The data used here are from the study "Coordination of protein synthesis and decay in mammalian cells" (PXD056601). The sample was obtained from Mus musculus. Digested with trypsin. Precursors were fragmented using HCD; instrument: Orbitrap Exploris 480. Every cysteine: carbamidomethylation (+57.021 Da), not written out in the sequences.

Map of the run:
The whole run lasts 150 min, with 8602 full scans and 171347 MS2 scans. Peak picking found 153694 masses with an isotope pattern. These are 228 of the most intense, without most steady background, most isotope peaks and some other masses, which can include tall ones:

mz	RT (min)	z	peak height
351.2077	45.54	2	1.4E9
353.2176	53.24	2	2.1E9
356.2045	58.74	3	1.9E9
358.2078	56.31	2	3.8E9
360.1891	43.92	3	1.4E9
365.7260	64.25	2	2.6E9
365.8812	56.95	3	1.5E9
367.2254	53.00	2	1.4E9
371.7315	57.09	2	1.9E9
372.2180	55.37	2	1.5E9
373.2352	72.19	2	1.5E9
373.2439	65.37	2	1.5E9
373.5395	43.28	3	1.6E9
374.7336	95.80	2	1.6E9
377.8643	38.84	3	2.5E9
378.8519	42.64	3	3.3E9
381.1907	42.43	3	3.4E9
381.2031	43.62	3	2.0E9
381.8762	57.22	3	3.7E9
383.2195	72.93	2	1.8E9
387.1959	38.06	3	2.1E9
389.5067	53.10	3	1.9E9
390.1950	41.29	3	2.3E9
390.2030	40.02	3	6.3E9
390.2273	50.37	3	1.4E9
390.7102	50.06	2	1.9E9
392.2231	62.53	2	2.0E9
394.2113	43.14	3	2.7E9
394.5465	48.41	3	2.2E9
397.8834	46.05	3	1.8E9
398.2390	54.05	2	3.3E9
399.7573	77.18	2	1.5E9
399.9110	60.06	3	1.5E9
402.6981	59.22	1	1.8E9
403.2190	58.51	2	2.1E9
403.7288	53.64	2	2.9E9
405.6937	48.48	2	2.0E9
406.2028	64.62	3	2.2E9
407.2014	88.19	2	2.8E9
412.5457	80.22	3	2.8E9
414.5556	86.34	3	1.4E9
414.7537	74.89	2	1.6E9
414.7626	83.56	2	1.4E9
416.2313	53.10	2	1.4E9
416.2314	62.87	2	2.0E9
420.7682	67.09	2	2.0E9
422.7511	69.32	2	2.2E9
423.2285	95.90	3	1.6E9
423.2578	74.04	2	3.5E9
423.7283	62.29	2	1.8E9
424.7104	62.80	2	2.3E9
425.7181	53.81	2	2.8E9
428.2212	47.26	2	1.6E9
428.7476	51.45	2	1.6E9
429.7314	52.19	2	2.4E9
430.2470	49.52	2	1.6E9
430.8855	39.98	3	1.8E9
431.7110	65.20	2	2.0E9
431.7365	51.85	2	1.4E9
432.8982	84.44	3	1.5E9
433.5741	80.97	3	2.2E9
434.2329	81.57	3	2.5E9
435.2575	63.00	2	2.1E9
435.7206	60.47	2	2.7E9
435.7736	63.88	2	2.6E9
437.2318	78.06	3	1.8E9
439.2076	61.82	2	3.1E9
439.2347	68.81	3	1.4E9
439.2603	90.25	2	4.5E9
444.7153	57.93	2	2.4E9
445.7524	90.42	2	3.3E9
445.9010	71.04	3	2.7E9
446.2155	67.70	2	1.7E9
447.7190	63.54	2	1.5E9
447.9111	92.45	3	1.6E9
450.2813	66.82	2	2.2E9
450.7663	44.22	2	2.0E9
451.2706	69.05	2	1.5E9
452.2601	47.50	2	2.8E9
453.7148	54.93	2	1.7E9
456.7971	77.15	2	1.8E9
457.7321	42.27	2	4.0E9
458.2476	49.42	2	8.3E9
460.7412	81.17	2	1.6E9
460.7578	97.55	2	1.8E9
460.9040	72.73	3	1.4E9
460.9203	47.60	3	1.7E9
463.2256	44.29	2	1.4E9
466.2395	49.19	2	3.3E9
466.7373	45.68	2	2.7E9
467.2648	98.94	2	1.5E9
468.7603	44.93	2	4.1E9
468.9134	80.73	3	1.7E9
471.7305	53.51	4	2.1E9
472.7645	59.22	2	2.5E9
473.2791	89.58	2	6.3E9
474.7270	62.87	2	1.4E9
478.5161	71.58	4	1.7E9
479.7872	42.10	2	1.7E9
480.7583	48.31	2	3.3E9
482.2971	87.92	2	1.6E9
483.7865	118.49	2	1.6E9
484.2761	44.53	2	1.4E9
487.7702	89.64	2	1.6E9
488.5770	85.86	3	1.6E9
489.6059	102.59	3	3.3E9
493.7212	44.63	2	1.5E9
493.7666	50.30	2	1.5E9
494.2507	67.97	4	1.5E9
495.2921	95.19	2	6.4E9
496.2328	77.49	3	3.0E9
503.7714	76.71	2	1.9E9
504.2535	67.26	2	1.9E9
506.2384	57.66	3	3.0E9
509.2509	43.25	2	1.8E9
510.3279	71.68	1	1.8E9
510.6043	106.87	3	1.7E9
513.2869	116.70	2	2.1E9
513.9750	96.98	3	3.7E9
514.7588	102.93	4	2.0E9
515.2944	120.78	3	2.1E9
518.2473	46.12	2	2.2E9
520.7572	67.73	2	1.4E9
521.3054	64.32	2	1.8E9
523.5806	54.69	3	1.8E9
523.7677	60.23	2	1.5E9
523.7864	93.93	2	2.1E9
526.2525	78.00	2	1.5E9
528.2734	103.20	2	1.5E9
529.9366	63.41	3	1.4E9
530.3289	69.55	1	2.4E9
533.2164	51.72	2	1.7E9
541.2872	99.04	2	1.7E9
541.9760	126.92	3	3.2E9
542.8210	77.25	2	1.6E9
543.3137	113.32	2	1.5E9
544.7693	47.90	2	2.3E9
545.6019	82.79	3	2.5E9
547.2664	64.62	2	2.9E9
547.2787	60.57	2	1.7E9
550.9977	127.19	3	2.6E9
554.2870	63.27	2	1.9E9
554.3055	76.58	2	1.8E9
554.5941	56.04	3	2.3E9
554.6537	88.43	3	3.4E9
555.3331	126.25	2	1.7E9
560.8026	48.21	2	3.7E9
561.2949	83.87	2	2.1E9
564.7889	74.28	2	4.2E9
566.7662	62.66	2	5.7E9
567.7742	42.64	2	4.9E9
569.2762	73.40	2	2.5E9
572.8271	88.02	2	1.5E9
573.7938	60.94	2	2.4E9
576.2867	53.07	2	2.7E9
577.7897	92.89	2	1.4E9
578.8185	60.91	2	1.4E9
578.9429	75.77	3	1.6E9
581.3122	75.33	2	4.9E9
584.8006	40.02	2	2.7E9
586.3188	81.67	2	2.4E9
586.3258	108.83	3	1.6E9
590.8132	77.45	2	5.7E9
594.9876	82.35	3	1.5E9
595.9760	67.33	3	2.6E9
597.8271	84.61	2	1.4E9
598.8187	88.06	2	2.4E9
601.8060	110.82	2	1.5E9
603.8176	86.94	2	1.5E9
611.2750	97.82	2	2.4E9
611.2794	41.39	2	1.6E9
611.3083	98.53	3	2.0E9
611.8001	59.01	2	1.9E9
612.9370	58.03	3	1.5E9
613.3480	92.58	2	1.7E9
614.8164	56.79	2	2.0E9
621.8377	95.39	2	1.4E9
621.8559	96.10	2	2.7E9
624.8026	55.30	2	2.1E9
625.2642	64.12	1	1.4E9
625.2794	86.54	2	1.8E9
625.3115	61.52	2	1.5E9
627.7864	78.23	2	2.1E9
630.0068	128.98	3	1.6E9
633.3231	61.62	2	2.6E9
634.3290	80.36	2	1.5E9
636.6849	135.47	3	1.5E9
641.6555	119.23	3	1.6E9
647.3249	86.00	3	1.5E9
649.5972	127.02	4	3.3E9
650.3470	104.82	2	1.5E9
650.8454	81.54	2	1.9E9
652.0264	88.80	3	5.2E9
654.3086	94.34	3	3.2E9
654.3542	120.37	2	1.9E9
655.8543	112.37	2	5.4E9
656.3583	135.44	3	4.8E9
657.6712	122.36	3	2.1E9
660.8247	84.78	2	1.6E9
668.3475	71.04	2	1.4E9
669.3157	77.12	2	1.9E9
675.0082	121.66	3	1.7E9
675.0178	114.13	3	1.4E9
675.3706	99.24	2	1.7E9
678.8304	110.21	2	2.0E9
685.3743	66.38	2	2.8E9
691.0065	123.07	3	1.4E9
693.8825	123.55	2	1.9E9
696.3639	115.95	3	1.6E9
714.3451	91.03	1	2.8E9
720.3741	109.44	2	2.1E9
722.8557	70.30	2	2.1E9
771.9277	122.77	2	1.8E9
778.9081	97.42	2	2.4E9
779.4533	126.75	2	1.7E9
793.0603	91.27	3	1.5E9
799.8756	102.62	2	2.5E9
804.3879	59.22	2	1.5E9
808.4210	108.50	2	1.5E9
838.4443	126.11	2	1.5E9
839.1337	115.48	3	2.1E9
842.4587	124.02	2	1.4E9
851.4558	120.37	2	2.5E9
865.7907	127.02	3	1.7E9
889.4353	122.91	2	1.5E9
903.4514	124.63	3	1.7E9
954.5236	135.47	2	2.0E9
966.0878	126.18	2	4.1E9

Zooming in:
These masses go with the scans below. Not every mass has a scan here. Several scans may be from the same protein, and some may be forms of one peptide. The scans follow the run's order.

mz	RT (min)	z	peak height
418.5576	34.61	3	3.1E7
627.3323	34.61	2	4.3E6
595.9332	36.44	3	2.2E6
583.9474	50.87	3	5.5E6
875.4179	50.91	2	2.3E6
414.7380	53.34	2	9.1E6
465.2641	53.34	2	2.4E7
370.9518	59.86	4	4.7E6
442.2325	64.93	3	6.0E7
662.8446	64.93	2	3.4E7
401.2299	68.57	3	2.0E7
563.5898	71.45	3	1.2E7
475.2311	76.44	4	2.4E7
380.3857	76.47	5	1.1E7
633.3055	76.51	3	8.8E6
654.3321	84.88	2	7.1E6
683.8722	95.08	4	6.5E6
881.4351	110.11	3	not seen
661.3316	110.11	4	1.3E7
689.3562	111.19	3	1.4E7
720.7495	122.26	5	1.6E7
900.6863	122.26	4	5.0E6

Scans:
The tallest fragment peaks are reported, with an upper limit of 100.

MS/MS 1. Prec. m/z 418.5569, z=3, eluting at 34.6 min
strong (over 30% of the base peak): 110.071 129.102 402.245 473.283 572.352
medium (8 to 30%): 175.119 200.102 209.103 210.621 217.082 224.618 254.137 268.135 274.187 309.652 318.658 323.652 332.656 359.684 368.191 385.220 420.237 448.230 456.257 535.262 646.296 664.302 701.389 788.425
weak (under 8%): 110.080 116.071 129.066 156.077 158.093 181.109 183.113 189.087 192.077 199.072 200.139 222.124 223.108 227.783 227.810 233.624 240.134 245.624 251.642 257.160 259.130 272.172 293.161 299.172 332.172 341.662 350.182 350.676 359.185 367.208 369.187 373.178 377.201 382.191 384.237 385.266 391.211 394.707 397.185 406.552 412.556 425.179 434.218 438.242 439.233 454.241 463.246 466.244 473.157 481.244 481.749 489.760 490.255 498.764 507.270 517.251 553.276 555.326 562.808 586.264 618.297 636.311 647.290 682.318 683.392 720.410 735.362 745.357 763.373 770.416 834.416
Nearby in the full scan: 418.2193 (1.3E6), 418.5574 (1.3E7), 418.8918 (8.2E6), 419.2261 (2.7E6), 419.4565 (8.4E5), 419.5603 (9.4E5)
Candidate: EKAHSEVAQVR [99%]
From: Ankycorbin (Rai14, Q9EP71)
Fragment annotation: 110.071 [Imm-H] | 158.093 [y1-NH3+] | 175.119 [y1+] | 181.109 [int(AH-CO)] | 189.087 [int(SE-CO)] | 199.072 [int(SE-H2O)] | 200.102 [int(AQ)] | 200.139 [int(KA)] | 209.103 [int(AH)] | 217.082 [int(SE)] | 224.618 [b4-H2O++] | 233.624 [b4++] | 240.134 [b2-H2O+] | 257.160 [y2-NH3+] | 268.135 [b5-H2O++] | 274.187 [y2+] | 299.172 [int(VAQ)] | 332.656 [b6-H2O++] | 341.662 [b6++] | 382.191 [b7-H2O++] | 384.237 [y3-H2O+] | 385.220 [y3-NH3+] | 402.245 [y3+] | 412.556 [prec-H2O+++] | 425.179 [int(AHSE)] | 438.242 [a4+] | 448.230 [b4-H2O+] | 454.241 [y8-H2O++] | 456.257 [y4-NH3+] | 463.246 [y8++] | 466.244 [b4+] | 473.283 [y4+] | 489.760 [y9-H2O++] | 490.255 [y9-NH3++] | 498.764 [y9++] | 535.262 [b5-H2O+] | 553.276 [b5+] | 555.326 [y5-NH3+] | 562.808 [y10++] | 572.352 [y5+] | 664.302 [b6-H2O+] | 682.318 [b6+] | 701.389 [y6+] | 763.373 [b7-H2O+] | 770.416 [y7-H2O+] | 788.425 [y7+] | 834.416 [b8-H2O+]

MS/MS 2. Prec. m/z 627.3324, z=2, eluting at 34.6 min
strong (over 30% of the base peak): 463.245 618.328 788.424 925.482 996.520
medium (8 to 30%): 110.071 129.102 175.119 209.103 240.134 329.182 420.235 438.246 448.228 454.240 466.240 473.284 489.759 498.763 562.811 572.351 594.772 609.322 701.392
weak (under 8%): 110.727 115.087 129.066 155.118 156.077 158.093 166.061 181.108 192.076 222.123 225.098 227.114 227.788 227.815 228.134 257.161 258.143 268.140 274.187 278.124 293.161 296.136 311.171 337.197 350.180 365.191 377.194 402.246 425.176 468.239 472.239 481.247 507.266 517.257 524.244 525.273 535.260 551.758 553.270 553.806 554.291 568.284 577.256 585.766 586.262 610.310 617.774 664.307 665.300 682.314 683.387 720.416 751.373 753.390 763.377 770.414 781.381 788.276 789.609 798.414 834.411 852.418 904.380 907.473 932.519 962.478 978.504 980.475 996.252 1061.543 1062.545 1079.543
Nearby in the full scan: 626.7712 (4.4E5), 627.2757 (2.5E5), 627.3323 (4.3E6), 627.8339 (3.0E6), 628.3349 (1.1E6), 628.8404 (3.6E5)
The same neutral mass as scan 1, in a different charge state and at about the same time. Recurring here: that scan's y3+, y4+, y5+, y6+, y7+, y8++, y9++ and y10++.
Candidate: EKAHSEVAQVR [99%]
From: Ankycorbin (Rai14, Q9EP71)
Fragment annotation: 110.071 [Imm-H] | 158.093 [y1-NH3+] | 175.119 [y1+] | 181.108 [int(AH-CO)] | 209.103 [int(AH)] | 225.098 [int(HS)] | 228.134 [int(QV)] | 240.134 [b2-H2O+] | 257.161 [y2-NH3+] | 258.143 [b2+] | 274.187 [y2+] | 278.124 [int(AHS-H2O)] | 296.136 [int(AHS)] | 311.171 [b3-H2O+] | 329.182 [b3+] | 337.197 [int(KAH)] | 402.246 [y3+] | 425.176 [int(AHSE)] | 438.246 [a4+] | 448.228 [b4-H2O+] | 454.240 [y8-H2O++] | 463.245 [y8++] | 466.240 [b4+] | 473.284 [y4+] | 489.759 [y9-H2O++] | 498.763 [y9++] | 525.273 [a5+] | 535.260 [b5-H2O+] | 553.270 [b5+] | 553.806 [y10-H2O++] | 562.811 [y10++] | 572.351 [y5+] | 618.328 [prec-H2O++] | 664.307 [b6-H2O+] | 682.314 [b6+] | 683.387 [y6-H2O+] | 701.392 [y6+] | 753.390 [a7+] | 763.377 [b7-H2O+] | 770.414 [y7-H2O+] | 781.381 [b7+] | 788.424 [y7+] | 834.411 [b8-H2O+] | 852.418 [b8+] | 907.473 [y8-H2O+] | 925.482 [y8+] | 978.504 [y9-H2O+] | 980.475 [b9+] | 996.520 [y9+] | 1061.543 [b10-H2O+] | 1062.545 [b10-H2O+ isotope] | 1079.543 [b10+]

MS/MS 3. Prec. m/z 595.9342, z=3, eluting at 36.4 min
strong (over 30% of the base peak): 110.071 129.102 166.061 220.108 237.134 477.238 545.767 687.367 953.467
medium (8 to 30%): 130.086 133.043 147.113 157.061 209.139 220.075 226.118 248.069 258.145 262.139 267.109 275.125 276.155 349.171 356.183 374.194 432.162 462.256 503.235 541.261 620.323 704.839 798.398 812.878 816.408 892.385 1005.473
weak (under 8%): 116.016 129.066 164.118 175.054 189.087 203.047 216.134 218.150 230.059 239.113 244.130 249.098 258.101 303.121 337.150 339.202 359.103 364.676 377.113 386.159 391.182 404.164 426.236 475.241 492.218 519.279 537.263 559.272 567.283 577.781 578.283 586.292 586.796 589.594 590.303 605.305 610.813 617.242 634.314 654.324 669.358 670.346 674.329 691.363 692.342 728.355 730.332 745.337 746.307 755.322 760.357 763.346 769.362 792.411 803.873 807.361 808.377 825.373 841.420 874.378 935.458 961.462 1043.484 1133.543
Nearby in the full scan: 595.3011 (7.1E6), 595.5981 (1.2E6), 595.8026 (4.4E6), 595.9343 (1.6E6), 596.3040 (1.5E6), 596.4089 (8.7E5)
Candidate: CSETSSKLEEDKDEK via the M+1 peak [99%]
From: Ankycorbin (Rai14, Q9EP71)
Fragment annotation: 129.102 [y1-H2O+] | 130.086 [y1-NH3+] | 133.043 [a1+] | 147.113 [y1+] | 220.075 [a2+] | 230.059 [b2-H2O+] | 248.069 [b2+] | 258.145 [y2-H2O+] | 276.155 [y2+] | 359.103 [b3-H2O+] | 377.113 [b3+] | 391.182 [y3+] | 503.235 [y8++] | 519.279 [y4+] | 567.283 [y9++] | 589.594 [prec-H2O+++] | 610.813 [y10++] | 634.314 [y5+] | 654.324 [y11++] | 704.839 [y12++] | 745.337 [y6-H2O+] | 746.307 [y6-NH3+] | 755.322 [b13++] | 760.357 [y13-H2O++] | 763.346 [y6+] | 769.362 [y13++] | 803.873 [y14-H2O++] | 812.878 [y14++] | 874.378 [y7-H2O+] | 892.385 [y7+] | 1005.473 [y8+]

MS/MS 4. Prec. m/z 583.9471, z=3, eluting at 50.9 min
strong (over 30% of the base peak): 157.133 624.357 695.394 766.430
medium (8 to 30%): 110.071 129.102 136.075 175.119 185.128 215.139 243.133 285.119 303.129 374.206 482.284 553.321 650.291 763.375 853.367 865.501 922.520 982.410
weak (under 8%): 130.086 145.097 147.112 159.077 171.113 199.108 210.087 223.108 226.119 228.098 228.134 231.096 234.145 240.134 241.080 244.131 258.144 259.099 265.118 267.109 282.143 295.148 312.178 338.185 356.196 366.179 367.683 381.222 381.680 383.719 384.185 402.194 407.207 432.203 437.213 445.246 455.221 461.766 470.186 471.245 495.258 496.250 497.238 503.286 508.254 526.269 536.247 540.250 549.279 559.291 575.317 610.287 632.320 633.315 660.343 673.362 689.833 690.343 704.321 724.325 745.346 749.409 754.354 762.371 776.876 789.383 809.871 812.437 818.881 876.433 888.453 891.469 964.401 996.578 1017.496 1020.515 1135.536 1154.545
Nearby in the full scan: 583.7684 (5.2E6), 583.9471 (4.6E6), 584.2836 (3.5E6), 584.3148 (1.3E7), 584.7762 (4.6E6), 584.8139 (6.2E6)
Candidate: LEEDKDEKINEMTR [99%]
From: Ankycorbin (Rai14, Q9EP71)
Fragment annotation: 175.119 [y1+] | 215.139 [a2+] | 243.133 [b2+] | 407.207 [y3+] | 536.247 [y4+] | 632.320 [y10++] | 650.291 [y5+] | 689.833 [y11++] | 745.346 [y12-H2O++] | 754.354 [y12++] | 763.375 [y6+] | 809.871 [y13-H2O++] | 818.881 [y13++] | 891.469 [y7+] | 1020.515 [y8+] | 1135.536 [y9+]
Probably co-isolated: GSTGVAAAAGLHR (2+, m/z 584.31): 303.129 [b4+] | 312.178 [y2+] | 482.284 [y4+] | 553.321 [y5+] | 624.357 [y6+] | 695.394 [y7+] | 766.430 [y8+] | 865.501 [y9+] | 922.520 [y10+]

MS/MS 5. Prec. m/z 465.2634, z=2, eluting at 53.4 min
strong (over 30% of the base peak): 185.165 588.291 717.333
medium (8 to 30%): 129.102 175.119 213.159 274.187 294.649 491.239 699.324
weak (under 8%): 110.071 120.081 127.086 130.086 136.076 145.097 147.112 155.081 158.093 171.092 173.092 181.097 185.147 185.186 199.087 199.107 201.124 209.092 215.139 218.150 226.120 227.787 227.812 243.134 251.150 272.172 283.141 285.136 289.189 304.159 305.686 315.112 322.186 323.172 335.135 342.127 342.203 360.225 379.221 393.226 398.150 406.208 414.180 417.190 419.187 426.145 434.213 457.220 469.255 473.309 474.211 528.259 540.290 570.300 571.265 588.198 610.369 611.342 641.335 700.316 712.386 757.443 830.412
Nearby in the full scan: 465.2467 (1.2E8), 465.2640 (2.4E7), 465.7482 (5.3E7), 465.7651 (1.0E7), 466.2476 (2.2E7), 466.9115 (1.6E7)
Candidate: TAFHLAAAK [90%]
From: Ankycorbin (Rai14, Q9EP71)
Fragment annotation: 110.071 [Imm-H] | 120.081 [Imm-F] | 129.102 [y1-H2O+] | 130.086 [y1-NH3+] | 145.097 [a2+] | 147.112 [y1+] | 155.081 [b2-H2O+] | 173.092 [b2+] | 201.124 [y2-NH3+] | 218.150 [y2+] | 289.189 [y3+] | 305.686 [y6++] | 360.225 [y4+] | 379.221 [y7++] | 457.220 [b4+] | 473.309 [y5+] | 570.300 [b5+] | 610.369 [y6+] | 641.335 [b6+] | 712.386 [b7+] | 757.443 [y7+]
Probably co-isolated: VIEPGCVR (2+, m/z 465.25): 175.119 [y1+] | 213.159 [b2+] | 274.187 [y2+] | 342.203 [b3+] | 491.239 [y4+] | 588.291 [y5+] | 717.333 [y6+]

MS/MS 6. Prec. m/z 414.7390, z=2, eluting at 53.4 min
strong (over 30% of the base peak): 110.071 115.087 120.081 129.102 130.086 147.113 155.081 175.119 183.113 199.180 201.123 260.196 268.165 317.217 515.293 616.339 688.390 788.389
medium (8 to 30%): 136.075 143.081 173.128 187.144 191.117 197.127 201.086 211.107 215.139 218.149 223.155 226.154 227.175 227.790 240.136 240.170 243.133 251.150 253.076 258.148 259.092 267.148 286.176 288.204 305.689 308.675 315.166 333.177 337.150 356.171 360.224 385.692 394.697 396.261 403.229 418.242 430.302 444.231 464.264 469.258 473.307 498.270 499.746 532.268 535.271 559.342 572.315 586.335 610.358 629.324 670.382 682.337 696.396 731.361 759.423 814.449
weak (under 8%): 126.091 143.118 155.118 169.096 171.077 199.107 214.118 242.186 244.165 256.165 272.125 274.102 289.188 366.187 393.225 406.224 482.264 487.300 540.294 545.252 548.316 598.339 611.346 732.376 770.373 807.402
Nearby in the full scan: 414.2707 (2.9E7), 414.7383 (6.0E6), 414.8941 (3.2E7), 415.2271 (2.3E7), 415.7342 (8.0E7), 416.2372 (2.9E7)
Compared with scan 5, this peptide measures about 101.05 Da lighter. The two peak together, so the shorter may have broken off the longer in the ion source. Recurring here: that scan's y1+, y2+, y3+, y4+, y5+, y6+ and y6++. Shifted by that mass: that scan's b4+ to 356.171 (b3+ here), b5+ to 469.258 (b4+ here), b6+ to 540.294 (b5+ here).
Candidate: AFHLAAAK [99%]
From: Ankycorbin (Rai14, Q9EP71)
Fragment annotation: 110.071 [Imm-H] | 120.081 [Imm-F] | 129.102 [y1-H2O+] | 130.086 [y1-NH3+] | 147.113 [y1+] | 191.117 [a2+] | 201.123 [y2-NH3+] | 214.118 [int(AAA)] | 218.149 [y2+] | 256.165 [int(LAA)] | 289.188 [y3+] | 305.689 [y6++] | 356.171 [b3+] | 360.224 [y4+] | 393.225 [int(HLAA)] | 406.224 [prec-NH3++] | 469.258 [b4+] | 473.307 [y5+] | 540.294 [b5+] | 610.358 [y6+]

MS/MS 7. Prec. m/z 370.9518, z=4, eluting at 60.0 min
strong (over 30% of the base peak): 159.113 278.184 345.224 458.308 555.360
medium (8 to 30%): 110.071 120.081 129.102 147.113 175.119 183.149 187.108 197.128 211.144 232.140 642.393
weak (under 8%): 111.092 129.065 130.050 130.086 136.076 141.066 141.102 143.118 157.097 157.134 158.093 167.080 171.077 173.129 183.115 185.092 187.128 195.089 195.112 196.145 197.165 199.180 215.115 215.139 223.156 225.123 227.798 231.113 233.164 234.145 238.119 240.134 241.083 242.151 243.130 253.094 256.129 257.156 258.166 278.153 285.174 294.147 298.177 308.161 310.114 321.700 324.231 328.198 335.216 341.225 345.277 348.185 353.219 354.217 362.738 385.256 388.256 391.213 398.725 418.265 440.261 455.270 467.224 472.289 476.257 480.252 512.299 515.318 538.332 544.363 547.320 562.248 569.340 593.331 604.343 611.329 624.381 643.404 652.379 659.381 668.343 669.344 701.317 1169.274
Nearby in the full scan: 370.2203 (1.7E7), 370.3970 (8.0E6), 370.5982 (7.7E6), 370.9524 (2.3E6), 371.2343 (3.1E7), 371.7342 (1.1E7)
Candidate: QLQDSLHDLQKR [90%]
From: Ankycorbin (Rai14, Q9EP71)
Fragment annotation: 110.071 [Imm-H] | 158.093 [y1-NH3+] | 175.119 [y1+] | 225.123 [b2-NH3+] | 242.151 [b2+] | 398.725 [y6++] | 455.270 [y7++] | 467.224 [b4-H2O+] | 544.363 [y4+] | 611.329 [y10-H2O++] | 659.381 [y5+] | 668.343 [y11-NH3++]

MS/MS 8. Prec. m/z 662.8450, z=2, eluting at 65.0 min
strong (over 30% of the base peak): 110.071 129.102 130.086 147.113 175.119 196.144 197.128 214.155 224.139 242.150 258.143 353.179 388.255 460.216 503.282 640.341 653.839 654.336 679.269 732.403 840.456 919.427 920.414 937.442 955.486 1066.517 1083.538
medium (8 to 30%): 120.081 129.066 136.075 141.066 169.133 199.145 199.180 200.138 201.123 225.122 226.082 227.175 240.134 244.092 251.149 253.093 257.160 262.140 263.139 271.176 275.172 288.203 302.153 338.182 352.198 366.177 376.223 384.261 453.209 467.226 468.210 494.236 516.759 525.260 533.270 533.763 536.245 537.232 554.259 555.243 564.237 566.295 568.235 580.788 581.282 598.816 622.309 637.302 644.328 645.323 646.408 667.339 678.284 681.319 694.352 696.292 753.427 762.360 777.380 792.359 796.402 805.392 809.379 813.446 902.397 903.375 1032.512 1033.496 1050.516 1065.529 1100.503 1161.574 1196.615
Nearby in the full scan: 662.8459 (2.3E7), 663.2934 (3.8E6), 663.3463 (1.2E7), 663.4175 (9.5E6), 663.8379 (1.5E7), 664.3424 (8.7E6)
Relative to scan 7, this peptide measures about 156.10 Da lighter. The peaks in common include scan 7's b2+. Shifted by that mass: that scan's y4+ to 388.255 (y3+ here), y5+ to 503.282 (y4+ here).
Candidate: QLQDSLHDLQK [99%]
From: Ankycorbin (Rai14, Q9EP71)
Fragment annotation: 110.071 [Imm-H] | 129.102 [y1-H2O+] | 130.086 [y1-NH3+] | 147.113 [y1+] | 201.123 [int(SL)] | 214.155 [a2+] | 224.139 [b2-H2O+] | 225.122 [b2-NH3+] | 242.150 [b2+] | 244.092 [int(QD)] | 251.149 [int(LH)] | 253.093 [int(HD)] | 257.160 [y2-H2O+] | 258.143 [y2-NH3+] | 275.172 [y2+] | 338.182 [int(SLH)] | 352.198 [b3-H2O+] | 353.179 [b3-NH3+] | 366.177 [int(LHD)] | 388.255 [y3+] | 453.209 [int(DSLH)] | 460.216 [b8-H2O++] | 467.226 [b4-H2O+] | 468.210 [b4-NH3+] | 494.236 [int(HDLQ)] | 503.282 [y4+] | 516.759 [b9-H2O++] | 533.270 [y9-H2O++] | 533.763 [y9-NH3++] | 554.259 [b5-H2O+] | 555.243 [b5-NH3+] | 580.788 [b10-H2O++] | 581.282 [b10-NH3++] | 598.816 [y10++] | 640.341 [y5+] | 653.839 [prec-H2O++] | 654.336 [prec-NH3++] | 667.339 [b6-H2O+] | 753.427 [y6+] | 805.392 [b7-NH3+] | 840.456 [y7+] | 919.427 [b8-H2O+] | 920.414 [b8-NH3+] | 937.442 [b8+] | 955.486 [y8+] | 1032.512 [b9-H2O+] | 1033.496 [b9-NH3+] | 1050.516 [b9+] | 1065.529 [y9-H2O+] | 1066.517 [y9-NH3+] | 1083.538 [y9+] | 1196.615 [y10+]

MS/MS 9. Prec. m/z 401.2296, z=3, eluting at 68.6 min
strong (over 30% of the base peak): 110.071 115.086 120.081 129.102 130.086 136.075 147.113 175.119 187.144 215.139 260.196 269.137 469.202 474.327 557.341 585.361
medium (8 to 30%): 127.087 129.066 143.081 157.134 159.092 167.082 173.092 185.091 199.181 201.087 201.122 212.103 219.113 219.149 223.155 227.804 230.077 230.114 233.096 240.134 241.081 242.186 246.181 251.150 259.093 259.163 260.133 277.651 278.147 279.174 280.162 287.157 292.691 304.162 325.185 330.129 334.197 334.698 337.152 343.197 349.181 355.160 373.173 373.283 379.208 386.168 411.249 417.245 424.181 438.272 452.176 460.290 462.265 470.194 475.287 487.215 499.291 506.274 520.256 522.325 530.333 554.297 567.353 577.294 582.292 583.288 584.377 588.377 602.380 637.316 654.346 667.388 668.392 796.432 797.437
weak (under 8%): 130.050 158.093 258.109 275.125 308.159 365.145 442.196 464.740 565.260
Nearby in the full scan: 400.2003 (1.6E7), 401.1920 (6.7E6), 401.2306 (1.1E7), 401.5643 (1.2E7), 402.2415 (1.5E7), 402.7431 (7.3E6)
Candidate: EKDNIQTLLK [99%]
From: Ankycorbin (Rai14, Q9EP71)
Fragment annotation: 129.102 [y1-H2O+] | 130.086 [y1-NH3+] | 147.113 [y1+] | 187.144 [y3++] | 240.134 [b2-H2O+] | 242.186 [y2-H2O+] | 260.196 [y2+] | 292.691 [y5-H2O++] | 325.185 [int(IQT-H2O)] | 343.197 [int(IQT)] | 355.160 [b3-H2O+] | 373.173 [b3+] | 373.283 [y3+] | 469.202 [b4-H2O+] | 470.194 [b4-NH3+] | 474.327 [y4+] | 487.215 [b4+] | 582.292 [b5-H2O+] | 584.377 [y5-H2O+] | 585.361 [y5-NH3+] | 602.380 [y5+]
Probably co-isolated: AAEMEHLLER (3+, m/z 400.20): 143.081 [b2+] | 175.119 [y1+] | 304.162 [y2+] | 417.245 [y3+] | 530.333 [y4+] | 667.388 [y5+] | 796.432 [y6+]

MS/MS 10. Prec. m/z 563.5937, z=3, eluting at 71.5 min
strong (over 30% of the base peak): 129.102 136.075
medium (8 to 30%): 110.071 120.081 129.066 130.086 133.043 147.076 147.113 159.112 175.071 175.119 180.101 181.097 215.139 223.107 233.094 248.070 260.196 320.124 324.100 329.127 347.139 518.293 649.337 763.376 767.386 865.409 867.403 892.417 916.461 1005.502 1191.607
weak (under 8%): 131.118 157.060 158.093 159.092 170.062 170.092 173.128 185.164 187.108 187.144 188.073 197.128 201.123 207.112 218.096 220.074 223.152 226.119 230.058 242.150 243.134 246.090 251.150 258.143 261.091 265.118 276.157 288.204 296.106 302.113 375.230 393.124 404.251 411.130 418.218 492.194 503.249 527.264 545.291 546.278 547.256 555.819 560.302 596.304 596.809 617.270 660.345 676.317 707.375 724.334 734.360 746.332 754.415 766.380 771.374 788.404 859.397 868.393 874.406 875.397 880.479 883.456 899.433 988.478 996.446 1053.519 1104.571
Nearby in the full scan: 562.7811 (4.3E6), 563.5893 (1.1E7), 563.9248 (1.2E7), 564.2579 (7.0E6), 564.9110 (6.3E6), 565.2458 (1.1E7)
Candidate: SSYCSVIENMNKEK [99%]
From: Ankycorbin (Rai14, Q9EP71)
Fragment annotation: 129.102 [y1-H2O+] | 130.086 [y1-NH3+] | 133.043 [Imm-C(cam)] | 136.075 [Imm-Y] | 147.076 [a2+] | 147.113 [y1+] | 157.060 [b2-H2O+] | 175.071 [b2+] | 258.143 [y2-H2O+] | 276.157 [y2+] | 320.124 [b3-H2O+] | 329.127 [int(CSV-H2O)] | 347.139 [int(CSV)] | 393.124 [int(SYC-H2O)] | 404.251 [y3+] | 411.130 [int(SYC)] | 518.293 [y4+] | 596.304 [y10++] | 596.809 [y10++ isotope] | 649.337 [y5+] | 676.317 [y11++] | 763.376 [y6+] | 874.406 [y7-H2O+] | 875.397 [y7-NH3+] | 892.417 [y7+] | 988.478 [y8-NH3+] | 1005.502 [y8+] | 1104.571 [y9+] | 1191.607 [y10+]

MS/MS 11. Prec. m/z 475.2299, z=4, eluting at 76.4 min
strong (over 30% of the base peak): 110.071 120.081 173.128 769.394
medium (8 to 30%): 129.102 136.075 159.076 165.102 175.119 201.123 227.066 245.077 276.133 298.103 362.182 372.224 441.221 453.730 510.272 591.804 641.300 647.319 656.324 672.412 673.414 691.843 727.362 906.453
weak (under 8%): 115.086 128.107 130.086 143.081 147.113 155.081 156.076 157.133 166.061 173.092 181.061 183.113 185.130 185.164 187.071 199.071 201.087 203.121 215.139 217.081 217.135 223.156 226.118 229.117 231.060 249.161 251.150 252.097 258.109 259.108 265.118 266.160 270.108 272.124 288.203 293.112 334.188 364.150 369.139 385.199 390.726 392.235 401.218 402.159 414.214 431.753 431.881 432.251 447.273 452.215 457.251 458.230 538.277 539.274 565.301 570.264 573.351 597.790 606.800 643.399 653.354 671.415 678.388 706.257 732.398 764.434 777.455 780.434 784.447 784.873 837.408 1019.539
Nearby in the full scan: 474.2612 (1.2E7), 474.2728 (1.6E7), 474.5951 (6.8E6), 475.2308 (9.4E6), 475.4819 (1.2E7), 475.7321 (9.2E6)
Candidate: SLEDAAEYIHKAEHER [99%]
From: Ankycorbin (Rai14, Q9EP71)
Fragment annotation: 110.071 [Imm-H] | 115.086 [int(AA-CO)] | 136.075 [Imm-Y] | 143.081 [int(AA)] | 159.076 [int(DA-CO)] | 173.092 [int(AE-CO)] | 173.128 [a2+] | 175.119 [y1+] | 183.113 [b2-H2O+] | 187.071 [int(DA)] | 201.087 [int(AE)] | 201.123 [b2+] | 217.081 [int(ED-CO)] | 223.156 [int(IH-CO)] | 227.066 [int(ED-H2O)] | 245.077 [int(ED)] | 251.150 [int(IH)] | 258.109 [int(DAA)] | 265.118 [int(EY-CO)] | 266.160 [int(HK)] | 272.124 [int(AAE)] | 293.112 [int(EY)] | 364.150 [int(AEY)] | 385.199 [y6++] | 414.214 [int(YIH)] | 441.221 [y3+] | 453.730 [y7++] | 510.272 [y8++] | 570.264 [y4+] | 591.804 [y9++] | 641.300 [y5+] | 647.319 [y10-H2O++] | 656.324 [y10++] | 691.843 [y11++] | 727.362 [y12++] | 769.394 [y6+] | 784.873 [y13++] | 906.453 [y7+] | 1019.539 [y8+]

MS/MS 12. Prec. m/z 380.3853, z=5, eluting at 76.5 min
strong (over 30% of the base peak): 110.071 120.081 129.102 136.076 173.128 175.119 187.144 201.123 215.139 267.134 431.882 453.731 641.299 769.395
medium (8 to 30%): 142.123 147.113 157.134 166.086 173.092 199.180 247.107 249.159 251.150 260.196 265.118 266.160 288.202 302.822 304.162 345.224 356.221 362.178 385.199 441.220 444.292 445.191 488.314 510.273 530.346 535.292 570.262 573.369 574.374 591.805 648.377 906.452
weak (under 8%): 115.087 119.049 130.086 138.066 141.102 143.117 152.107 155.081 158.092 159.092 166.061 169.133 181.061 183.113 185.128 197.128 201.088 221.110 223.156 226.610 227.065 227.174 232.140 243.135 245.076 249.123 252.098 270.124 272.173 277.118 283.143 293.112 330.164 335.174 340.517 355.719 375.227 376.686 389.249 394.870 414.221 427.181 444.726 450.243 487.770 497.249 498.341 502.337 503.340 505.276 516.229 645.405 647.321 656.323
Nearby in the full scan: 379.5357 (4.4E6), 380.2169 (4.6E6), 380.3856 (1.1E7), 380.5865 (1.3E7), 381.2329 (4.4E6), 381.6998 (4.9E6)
The same neutral mass as scan 11, in a different charge state and at about the same time. Recurring here: scan 11's y5+, y6+, y6++, y7+, y7++, y8++, y9++ and y10++.
Candidate: SLEDAAEYIHKAEHER [99%]
From: Ankycorbin (Rai14, Q9EP71)
Fragment annotation: 110.071 [Imm-H] | 136.076 [Imm-Y] | 158.092 [y1-NH3+] | 173.092 [int(AE-CO)] | 173.128 [a2+] | 175.119 [y1+] | 183.113 [b2-H2O+] | 201.088 [int(AE)] | 201.123 [b2+] | 215.139 [int(LE-CO)] | 223.156 [int(IH-CO)] | 227.065 [int(ED-H2O)] | 243.135 [int(LE)] | 245.076 [int(ED)] | 251.150 [int(IH)] | 265.118 [int(EY-CO)] | 266.160 [int(HK)] | 277.118 [y4-NH3++] | 293.112 [int(EY)] | 302.822 [y7+++] | 304.162 [y2+] | 330.164 [b3+] | 340.517 [y8+++] | 376.686 [y6-NH3++] | 385.199 [y6++] | 394.870 [y9+++] | 427.181 [b4-H2O+] | 441.220 [y3+] | 444.726 [y7-H2O++] | 445.191 [b4+] | 453.731 [y7++] | 510.273 [y8++] | 516.229 [b5+] | 570.262 [y4+] | 591.805 [y9++] | 641.299 [y5+] | 647.321 [y10-H2O++] | 656.323 [y10++] | 769.395 [y6+] | 906.452 [y7+]

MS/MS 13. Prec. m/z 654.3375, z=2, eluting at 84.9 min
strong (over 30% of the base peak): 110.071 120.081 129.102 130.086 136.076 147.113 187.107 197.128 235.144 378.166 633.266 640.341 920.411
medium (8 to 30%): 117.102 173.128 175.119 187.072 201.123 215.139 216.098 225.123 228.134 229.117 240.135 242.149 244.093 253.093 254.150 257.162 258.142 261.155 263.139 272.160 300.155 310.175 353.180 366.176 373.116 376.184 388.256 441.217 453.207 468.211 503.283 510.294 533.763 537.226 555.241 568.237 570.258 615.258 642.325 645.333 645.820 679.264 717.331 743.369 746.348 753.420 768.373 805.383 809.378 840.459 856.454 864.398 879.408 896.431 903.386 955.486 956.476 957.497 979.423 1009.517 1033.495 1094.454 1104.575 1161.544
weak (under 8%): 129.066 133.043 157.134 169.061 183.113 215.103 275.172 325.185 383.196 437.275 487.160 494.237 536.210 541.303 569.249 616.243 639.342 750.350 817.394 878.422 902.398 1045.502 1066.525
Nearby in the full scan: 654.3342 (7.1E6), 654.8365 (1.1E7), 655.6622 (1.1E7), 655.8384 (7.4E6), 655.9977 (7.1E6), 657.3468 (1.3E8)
Compared with scan 8, this peptide measures about 17.02 Da lighter. The peaks in common include scan 8's y1+, y2+, y3+, y4+, y5+, y6+, y7+ and y8+. Shifted by that mass: scan 8's b8+ to 920.411, b9+ to 1033.495.
Candidate: [Gln->pyro-Glu]-QLQDSLHDLQK [90%]
From: Ankycorbin (Rai14, Q9EP71)
Fragment annotation: 110.071 [Imm-H] | 129.102 [y1-H2O+] | 130.086 [y1-NH3+] | 147.113 [y1+] | 197.128 [a2+] | 225.123 [b2+] | 257.162 [y2-H2O+] | 258.142 [y2-NH3+] | 275.172 [y2+] | 325.185 [a3+] | 353.180 [b3+] | 366.176 [int(LHD)] | 388.256 [y3+] | 453.207 [int(DSLH)] | 468.211 [b4+] | 494.237 [int(HDLQ)] | 503.283 [y4+] | 533.763 [y9-NH3++] | 537.226 [b5-H2O+] | 555.241 [b5+] | 640.341 [y5+] | 645.333 [prec-H2O++] | 645.820 [prec-NH3++] | 753.420 [y6+] | 805.383 [b7+] | 840.459 [y7+] | 902.398 [b8-H2O+] | 903.386 [b8-NH3+] | 920.411 [b8+] | 955.486 [y8+] | 1033.495 [b9+] | 1066.525 [y9-NH3+] | 1161.544 [b10+]
Probably co-isolated: DVDDFFEHER (2+, m/z 654.78): 175.119 [y1+] | 215.103 [b2+] | 441.217 [y3+] | 717.331 [y5+] | 864.398 [y6+] | 979.423 [y7+] | 1094.454 [y8+]

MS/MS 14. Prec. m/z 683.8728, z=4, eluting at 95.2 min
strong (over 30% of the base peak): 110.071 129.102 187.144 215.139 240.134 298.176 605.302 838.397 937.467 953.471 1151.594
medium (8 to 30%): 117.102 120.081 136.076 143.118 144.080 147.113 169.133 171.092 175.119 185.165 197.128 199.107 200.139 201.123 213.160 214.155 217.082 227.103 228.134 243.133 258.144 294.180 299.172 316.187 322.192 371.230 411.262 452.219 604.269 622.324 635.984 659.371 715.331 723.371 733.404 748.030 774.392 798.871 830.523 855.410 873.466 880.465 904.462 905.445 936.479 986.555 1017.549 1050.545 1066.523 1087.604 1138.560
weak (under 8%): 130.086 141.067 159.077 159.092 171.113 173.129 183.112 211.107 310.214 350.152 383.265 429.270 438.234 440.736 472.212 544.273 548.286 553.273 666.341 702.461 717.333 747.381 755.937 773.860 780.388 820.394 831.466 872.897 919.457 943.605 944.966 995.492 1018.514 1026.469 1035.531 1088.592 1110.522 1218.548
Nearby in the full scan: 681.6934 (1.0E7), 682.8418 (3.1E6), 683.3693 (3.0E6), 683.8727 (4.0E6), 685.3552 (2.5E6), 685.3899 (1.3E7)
Candidate: QLVDAHKENSVSITEHLQVITTLR via the M+1 peak [75%]
From: Ankycorbin (Rai14, Q9EP71), if the peptide is right
Fragment annotation: 110.071 [Imm-H] | 175.119 [y1+] | 214.155 [a2+] | 438.234 [b4-H2O+] | 553.273 [b10-NH3++] | 702.461 [y6+] | 755.937 [y13++] | 830.523 [y7+] | 904.462 [b8-NH3+] | 943.605 [y8+] | 1018.514 [b9-NH3+] | 1035.531 [b9+]

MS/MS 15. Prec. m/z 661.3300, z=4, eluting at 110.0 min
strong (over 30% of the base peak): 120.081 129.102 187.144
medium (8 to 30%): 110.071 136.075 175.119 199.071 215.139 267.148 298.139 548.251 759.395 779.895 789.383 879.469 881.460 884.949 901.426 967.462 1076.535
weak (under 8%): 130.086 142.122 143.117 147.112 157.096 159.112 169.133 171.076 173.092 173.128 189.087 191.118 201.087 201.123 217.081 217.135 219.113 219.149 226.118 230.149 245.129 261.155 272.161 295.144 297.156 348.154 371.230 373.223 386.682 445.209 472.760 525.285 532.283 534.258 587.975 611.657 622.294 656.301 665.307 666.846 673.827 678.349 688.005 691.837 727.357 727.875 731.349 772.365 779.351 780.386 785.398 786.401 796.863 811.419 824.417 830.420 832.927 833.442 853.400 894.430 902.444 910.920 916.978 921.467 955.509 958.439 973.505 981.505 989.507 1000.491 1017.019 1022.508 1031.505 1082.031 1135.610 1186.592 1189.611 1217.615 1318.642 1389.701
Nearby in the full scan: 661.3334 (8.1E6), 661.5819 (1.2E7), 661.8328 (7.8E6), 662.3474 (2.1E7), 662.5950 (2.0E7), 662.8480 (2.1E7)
Candidate: ESVFFAEAPFKAEISSIQENKDR [99%]
From: Ankycorbin (Rai14, Q9EP71)
Fragment annotation: 120.081 [Imm-F] | 175.119 [y1+] | 189.087 [a2+] | 199.071 [b2-H2O+] | 217.081 [b2+] | 298.139 [b3-H2O+] | 348.154 [int(FAE)] | 373.223 [int(PFK)] | 386.682 [y6-NH3++] | 445.209 [b4-H2O+] | 532.283 [y4+] | 587.975 [y15+++] | 611.657 [y16+++] | 678.349 [y18+++] | 727.357 [b13++] | 759.395 [y13++] | 772.365 [y6-NH3+] | 789.383 [y6+] | 824.417 [y14-NH3++] | 832.927 [y14++] | 881.460 [y15++] | 916.978 [y16++] | 981.505 [y17++] | 989.507 [y8+] | 1017.019 [y18++] | 1076.535 [y9+] | 1082.031 [y19-NH3++] | 1189.611 [y10+] | 1318.642 [y11+] | 1389.701 [y12+]

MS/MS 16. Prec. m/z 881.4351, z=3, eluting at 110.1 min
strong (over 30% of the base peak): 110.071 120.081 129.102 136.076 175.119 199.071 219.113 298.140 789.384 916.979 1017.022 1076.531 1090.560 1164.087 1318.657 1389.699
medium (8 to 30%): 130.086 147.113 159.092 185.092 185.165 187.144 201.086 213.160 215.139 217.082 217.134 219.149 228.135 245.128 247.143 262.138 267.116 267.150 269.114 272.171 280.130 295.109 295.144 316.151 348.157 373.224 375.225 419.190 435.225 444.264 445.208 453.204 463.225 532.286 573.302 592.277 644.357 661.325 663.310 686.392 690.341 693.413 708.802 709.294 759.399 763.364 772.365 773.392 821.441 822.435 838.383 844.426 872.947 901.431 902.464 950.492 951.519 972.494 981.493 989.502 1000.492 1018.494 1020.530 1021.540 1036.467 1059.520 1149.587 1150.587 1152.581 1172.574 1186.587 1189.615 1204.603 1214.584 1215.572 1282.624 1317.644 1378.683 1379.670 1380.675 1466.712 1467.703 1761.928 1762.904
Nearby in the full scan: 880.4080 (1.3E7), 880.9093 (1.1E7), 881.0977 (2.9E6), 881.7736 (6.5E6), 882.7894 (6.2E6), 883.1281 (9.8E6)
The same neutral mass as scan 15, at another charge and at about the same time. Recurring here: that scan's y9+, y10+, y11+, y12+, y13++, y16++, y17++ and y18++.
Candidate: ESVFFAEAPFKAEISSIQENKDR [90%]
From: Ankycorbin (Rai14, Q9EP71)
Fragment annotation: 120.081 [Imm-F] | 175.119 [y1+] | 199.071 [b2-H2O+] | 201.086 [int(AE)] | 217.082 [b2+] | 217.134 [int(PF-CO)] | 219.113 [int(FA)] | 219.149 [int(VF-CO)] | 245.128 [int(PF)] | 247.143 [int(VF)] | 267.150 [int(FF-CO)] | 295.144 [int(FF)] | 298.140 [b3-H2O+] | 316.151 [b3+] | 348.157 [int(FAE)] | 373.224 [int(PFK)] | 419.190 [int(FAEA)] | 435.225 [a4+] | 445.208 [b4-H2O+] | 463.225 [b4+] | 532.286 [y4+] | 573.302 [int(PFKAE)] | 592.277 [b5-H2O+] | 661.325 [y5+] | 663.310 [b6-H2O+] | 686.392 [int(PFKAEI)] | 759.399 [y13++] | 772.365 [y6-NH3+] | 789.384 [y6+] | 872.947 [y15-NH3++] | 902.464 [y7+] | 916.979 [y16++] | 972.494 [y17-H2O++] | 981.493 [y17++] | 989.502 [y8+] | 1017.022 [y18++] | 1059.520 [y9-NH3+] | 1076.531 [y9+] | 1090.560 [y19++] | 1164.087 [y20++] | 1189.615 [y10+] | 1204.603 [y21-H2O++] | 1318.657 [y11+] | 1389.699 [y12+] | 1761.928 [y15+]

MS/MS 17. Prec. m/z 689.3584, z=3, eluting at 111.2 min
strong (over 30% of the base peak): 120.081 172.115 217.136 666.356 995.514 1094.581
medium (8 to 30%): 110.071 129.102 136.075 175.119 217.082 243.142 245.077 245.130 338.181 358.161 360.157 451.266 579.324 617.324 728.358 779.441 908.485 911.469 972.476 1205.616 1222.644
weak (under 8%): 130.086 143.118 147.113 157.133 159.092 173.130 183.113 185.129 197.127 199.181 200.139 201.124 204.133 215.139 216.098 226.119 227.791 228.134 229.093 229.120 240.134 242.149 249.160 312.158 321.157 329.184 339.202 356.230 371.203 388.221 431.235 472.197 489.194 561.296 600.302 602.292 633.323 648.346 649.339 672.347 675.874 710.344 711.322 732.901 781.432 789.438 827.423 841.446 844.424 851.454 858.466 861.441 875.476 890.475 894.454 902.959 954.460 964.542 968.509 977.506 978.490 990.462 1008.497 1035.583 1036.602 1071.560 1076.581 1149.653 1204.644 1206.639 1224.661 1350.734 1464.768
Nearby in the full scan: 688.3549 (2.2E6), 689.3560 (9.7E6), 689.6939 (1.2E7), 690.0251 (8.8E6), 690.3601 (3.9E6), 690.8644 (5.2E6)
Candidate: MIDELNKQVSELSQLYR [99%]
From: Ankycorbin (Rai14, Q9EP71)
Fragment annotation: 136.075 [Imm-Y] | 175.119 [y1+] | 183.113 [int(LS-H2O)] | 200.139 [int(LN-CO)] | 201.124 [int(LS)] | 216.098 [int(SQ)] | 217.082 [int(SE)] | 217.136 [a2+] | 228.134 [int(LN)] | 229.120 [int(ID)] | 242.149 [int(QL)] | 245.077 [int(DE)] | 245.130 [b2+] | 321.157 [y2-NH3+] | 329.184 [int(LSQ)] | 338.181 [y2+] | 356.230 [int(LNK)] | 358.161 [int(IDE)] | 360.157 [b3+] | 371.203 [int(NKQ)] | 451.266 [y3+] | 489.194 [b4+] | 579.324 [y4+] | 602.292 [b5+] | 648.346 [y5-H2O+] | 649.339 [y5-NH3+] | 666.356 [y5+] | 675.874 [y11++] | 732.901 [y12++] | 779.441 [y6+] | 789.438 [y13++] | 844.424 [b7+] | 890.475 [y7-H2O+] | 902.959 [y15-NH3++] | 908.485 [y7+] | 911.469 [y15++] | 954.460 [b8-H2O+] | 972.476 [b8+] | 977.506 [y8-H2O+] | 978.490 [y8-NH3+] | 995.514 [y8+] | 1071.560 [b9+] | 1076.581 [y9-H2O+] | 1094.581 [y9+] | 1204.644 [y10-H2O+] | 1205.616 [y10-NH3+] | 1222.644 [y10+] | 1350.734 [y11+] | 1464.768 [y12+]

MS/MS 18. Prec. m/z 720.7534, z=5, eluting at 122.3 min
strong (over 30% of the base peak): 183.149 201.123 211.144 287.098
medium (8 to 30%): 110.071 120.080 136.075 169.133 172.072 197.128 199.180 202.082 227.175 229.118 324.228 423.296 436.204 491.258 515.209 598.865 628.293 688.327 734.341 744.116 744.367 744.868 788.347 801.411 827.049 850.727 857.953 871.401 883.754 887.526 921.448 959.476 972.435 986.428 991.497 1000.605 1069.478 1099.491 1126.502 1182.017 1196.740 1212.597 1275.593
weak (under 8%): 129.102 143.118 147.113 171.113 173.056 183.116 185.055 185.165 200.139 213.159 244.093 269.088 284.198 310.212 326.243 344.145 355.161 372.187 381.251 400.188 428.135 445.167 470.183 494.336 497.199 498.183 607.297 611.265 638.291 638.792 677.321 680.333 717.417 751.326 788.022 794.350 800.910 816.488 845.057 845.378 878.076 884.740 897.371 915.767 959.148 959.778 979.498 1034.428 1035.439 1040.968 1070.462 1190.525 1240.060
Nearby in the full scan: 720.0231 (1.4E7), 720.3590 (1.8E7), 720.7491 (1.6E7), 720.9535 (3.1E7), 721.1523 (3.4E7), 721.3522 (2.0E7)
Candidate: unidentified

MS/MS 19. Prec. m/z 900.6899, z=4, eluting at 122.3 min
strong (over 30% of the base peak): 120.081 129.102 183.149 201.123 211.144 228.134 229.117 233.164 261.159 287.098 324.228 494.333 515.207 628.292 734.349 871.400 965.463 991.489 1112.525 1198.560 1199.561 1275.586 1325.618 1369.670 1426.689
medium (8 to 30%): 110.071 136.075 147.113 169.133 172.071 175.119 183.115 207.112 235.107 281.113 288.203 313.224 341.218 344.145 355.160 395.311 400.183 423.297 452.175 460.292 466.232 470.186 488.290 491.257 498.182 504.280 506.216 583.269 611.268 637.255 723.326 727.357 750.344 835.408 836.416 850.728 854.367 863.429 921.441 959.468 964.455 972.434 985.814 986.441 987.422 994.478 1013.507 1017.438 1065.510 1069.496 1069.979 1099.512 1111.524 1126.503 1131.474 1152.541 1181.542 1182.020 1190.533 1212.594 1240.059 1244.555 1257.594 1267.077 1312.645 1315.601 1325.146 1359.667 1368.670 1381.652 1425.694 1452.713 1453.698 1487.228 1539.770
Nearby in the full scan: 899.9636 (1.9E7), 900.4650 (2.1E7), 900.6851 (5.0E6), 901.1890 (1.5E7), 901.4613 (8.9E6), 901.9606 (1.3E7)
Candidate: no peptide assigned

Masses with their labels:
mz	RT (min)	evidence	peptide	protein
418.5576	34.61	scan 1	EKAHSEVAQVR	Rai14
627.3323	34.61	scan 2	EKAHSEVAQVR	Rai14
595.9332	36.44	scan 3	CSETSSKLEEDKDEK via the M+1 peak	Rai14
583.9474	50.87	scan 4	LEEDKDEKINEMTR	Rai14
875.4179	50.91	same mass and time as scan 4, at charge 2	LEEDKDEKINEMTR	Rai14
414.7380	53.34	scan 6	AFHLAAAK	Rai14
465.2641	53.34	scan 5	TAFHLAAAK	Rai14
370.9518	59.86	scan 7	QLQDSLHDLQKR	Rai14
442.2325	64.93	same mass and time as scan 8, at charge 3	QLQDSLHDLQK	Rai14
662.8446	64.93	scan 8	QLQDSLHDLQK	Rai14
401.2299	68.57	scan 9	EKDNIQTLLK	Rai14
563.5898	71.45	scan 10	SSYCSVIENMNKEK	Rai14
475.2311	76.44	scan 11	SLEDAAEYIHKAEHER	Rai14
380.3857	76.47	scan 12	SLEDAAEYIHKAEHER	Rai14
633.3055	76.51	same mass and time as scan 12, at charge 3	SLEDAAEYIHKAEHER	Rai14
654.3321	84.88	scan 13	[Gln->pyro-Glu]-QLQDSLHDLQK	Rai14
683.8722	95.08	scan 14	QLVDAHKENSVSITEHLQVITTLR via the M+1 peak (uncertain)	Rai14, if the peptide is right
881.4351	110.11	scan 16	ESVFFAEAPFKAEISSIQENKDR	Rai14
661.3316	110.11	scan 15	ESVFFAEAPFKAEISSIQENKDR	Rai14
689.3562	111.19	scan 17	MIDELNKQVSELSQLYR	Rai14
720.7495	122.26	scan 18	not assigned	-
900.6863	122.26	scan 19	not assigned	-

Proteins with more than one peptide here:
- Scans 1, 2, 3, 4, 5, 6, 7, 8, 9, 10, 11, 12, 13, 15, 16 and 17: 12 peptides of Ankycorbin (Rai14, Q9EP71). These scans cover residues 55-63, 303-325, 434-445, 581-594, 637-653, 667-682, 814-824, 833-842 and 868-888 of its 979 residues. Scan 14 may belong here too.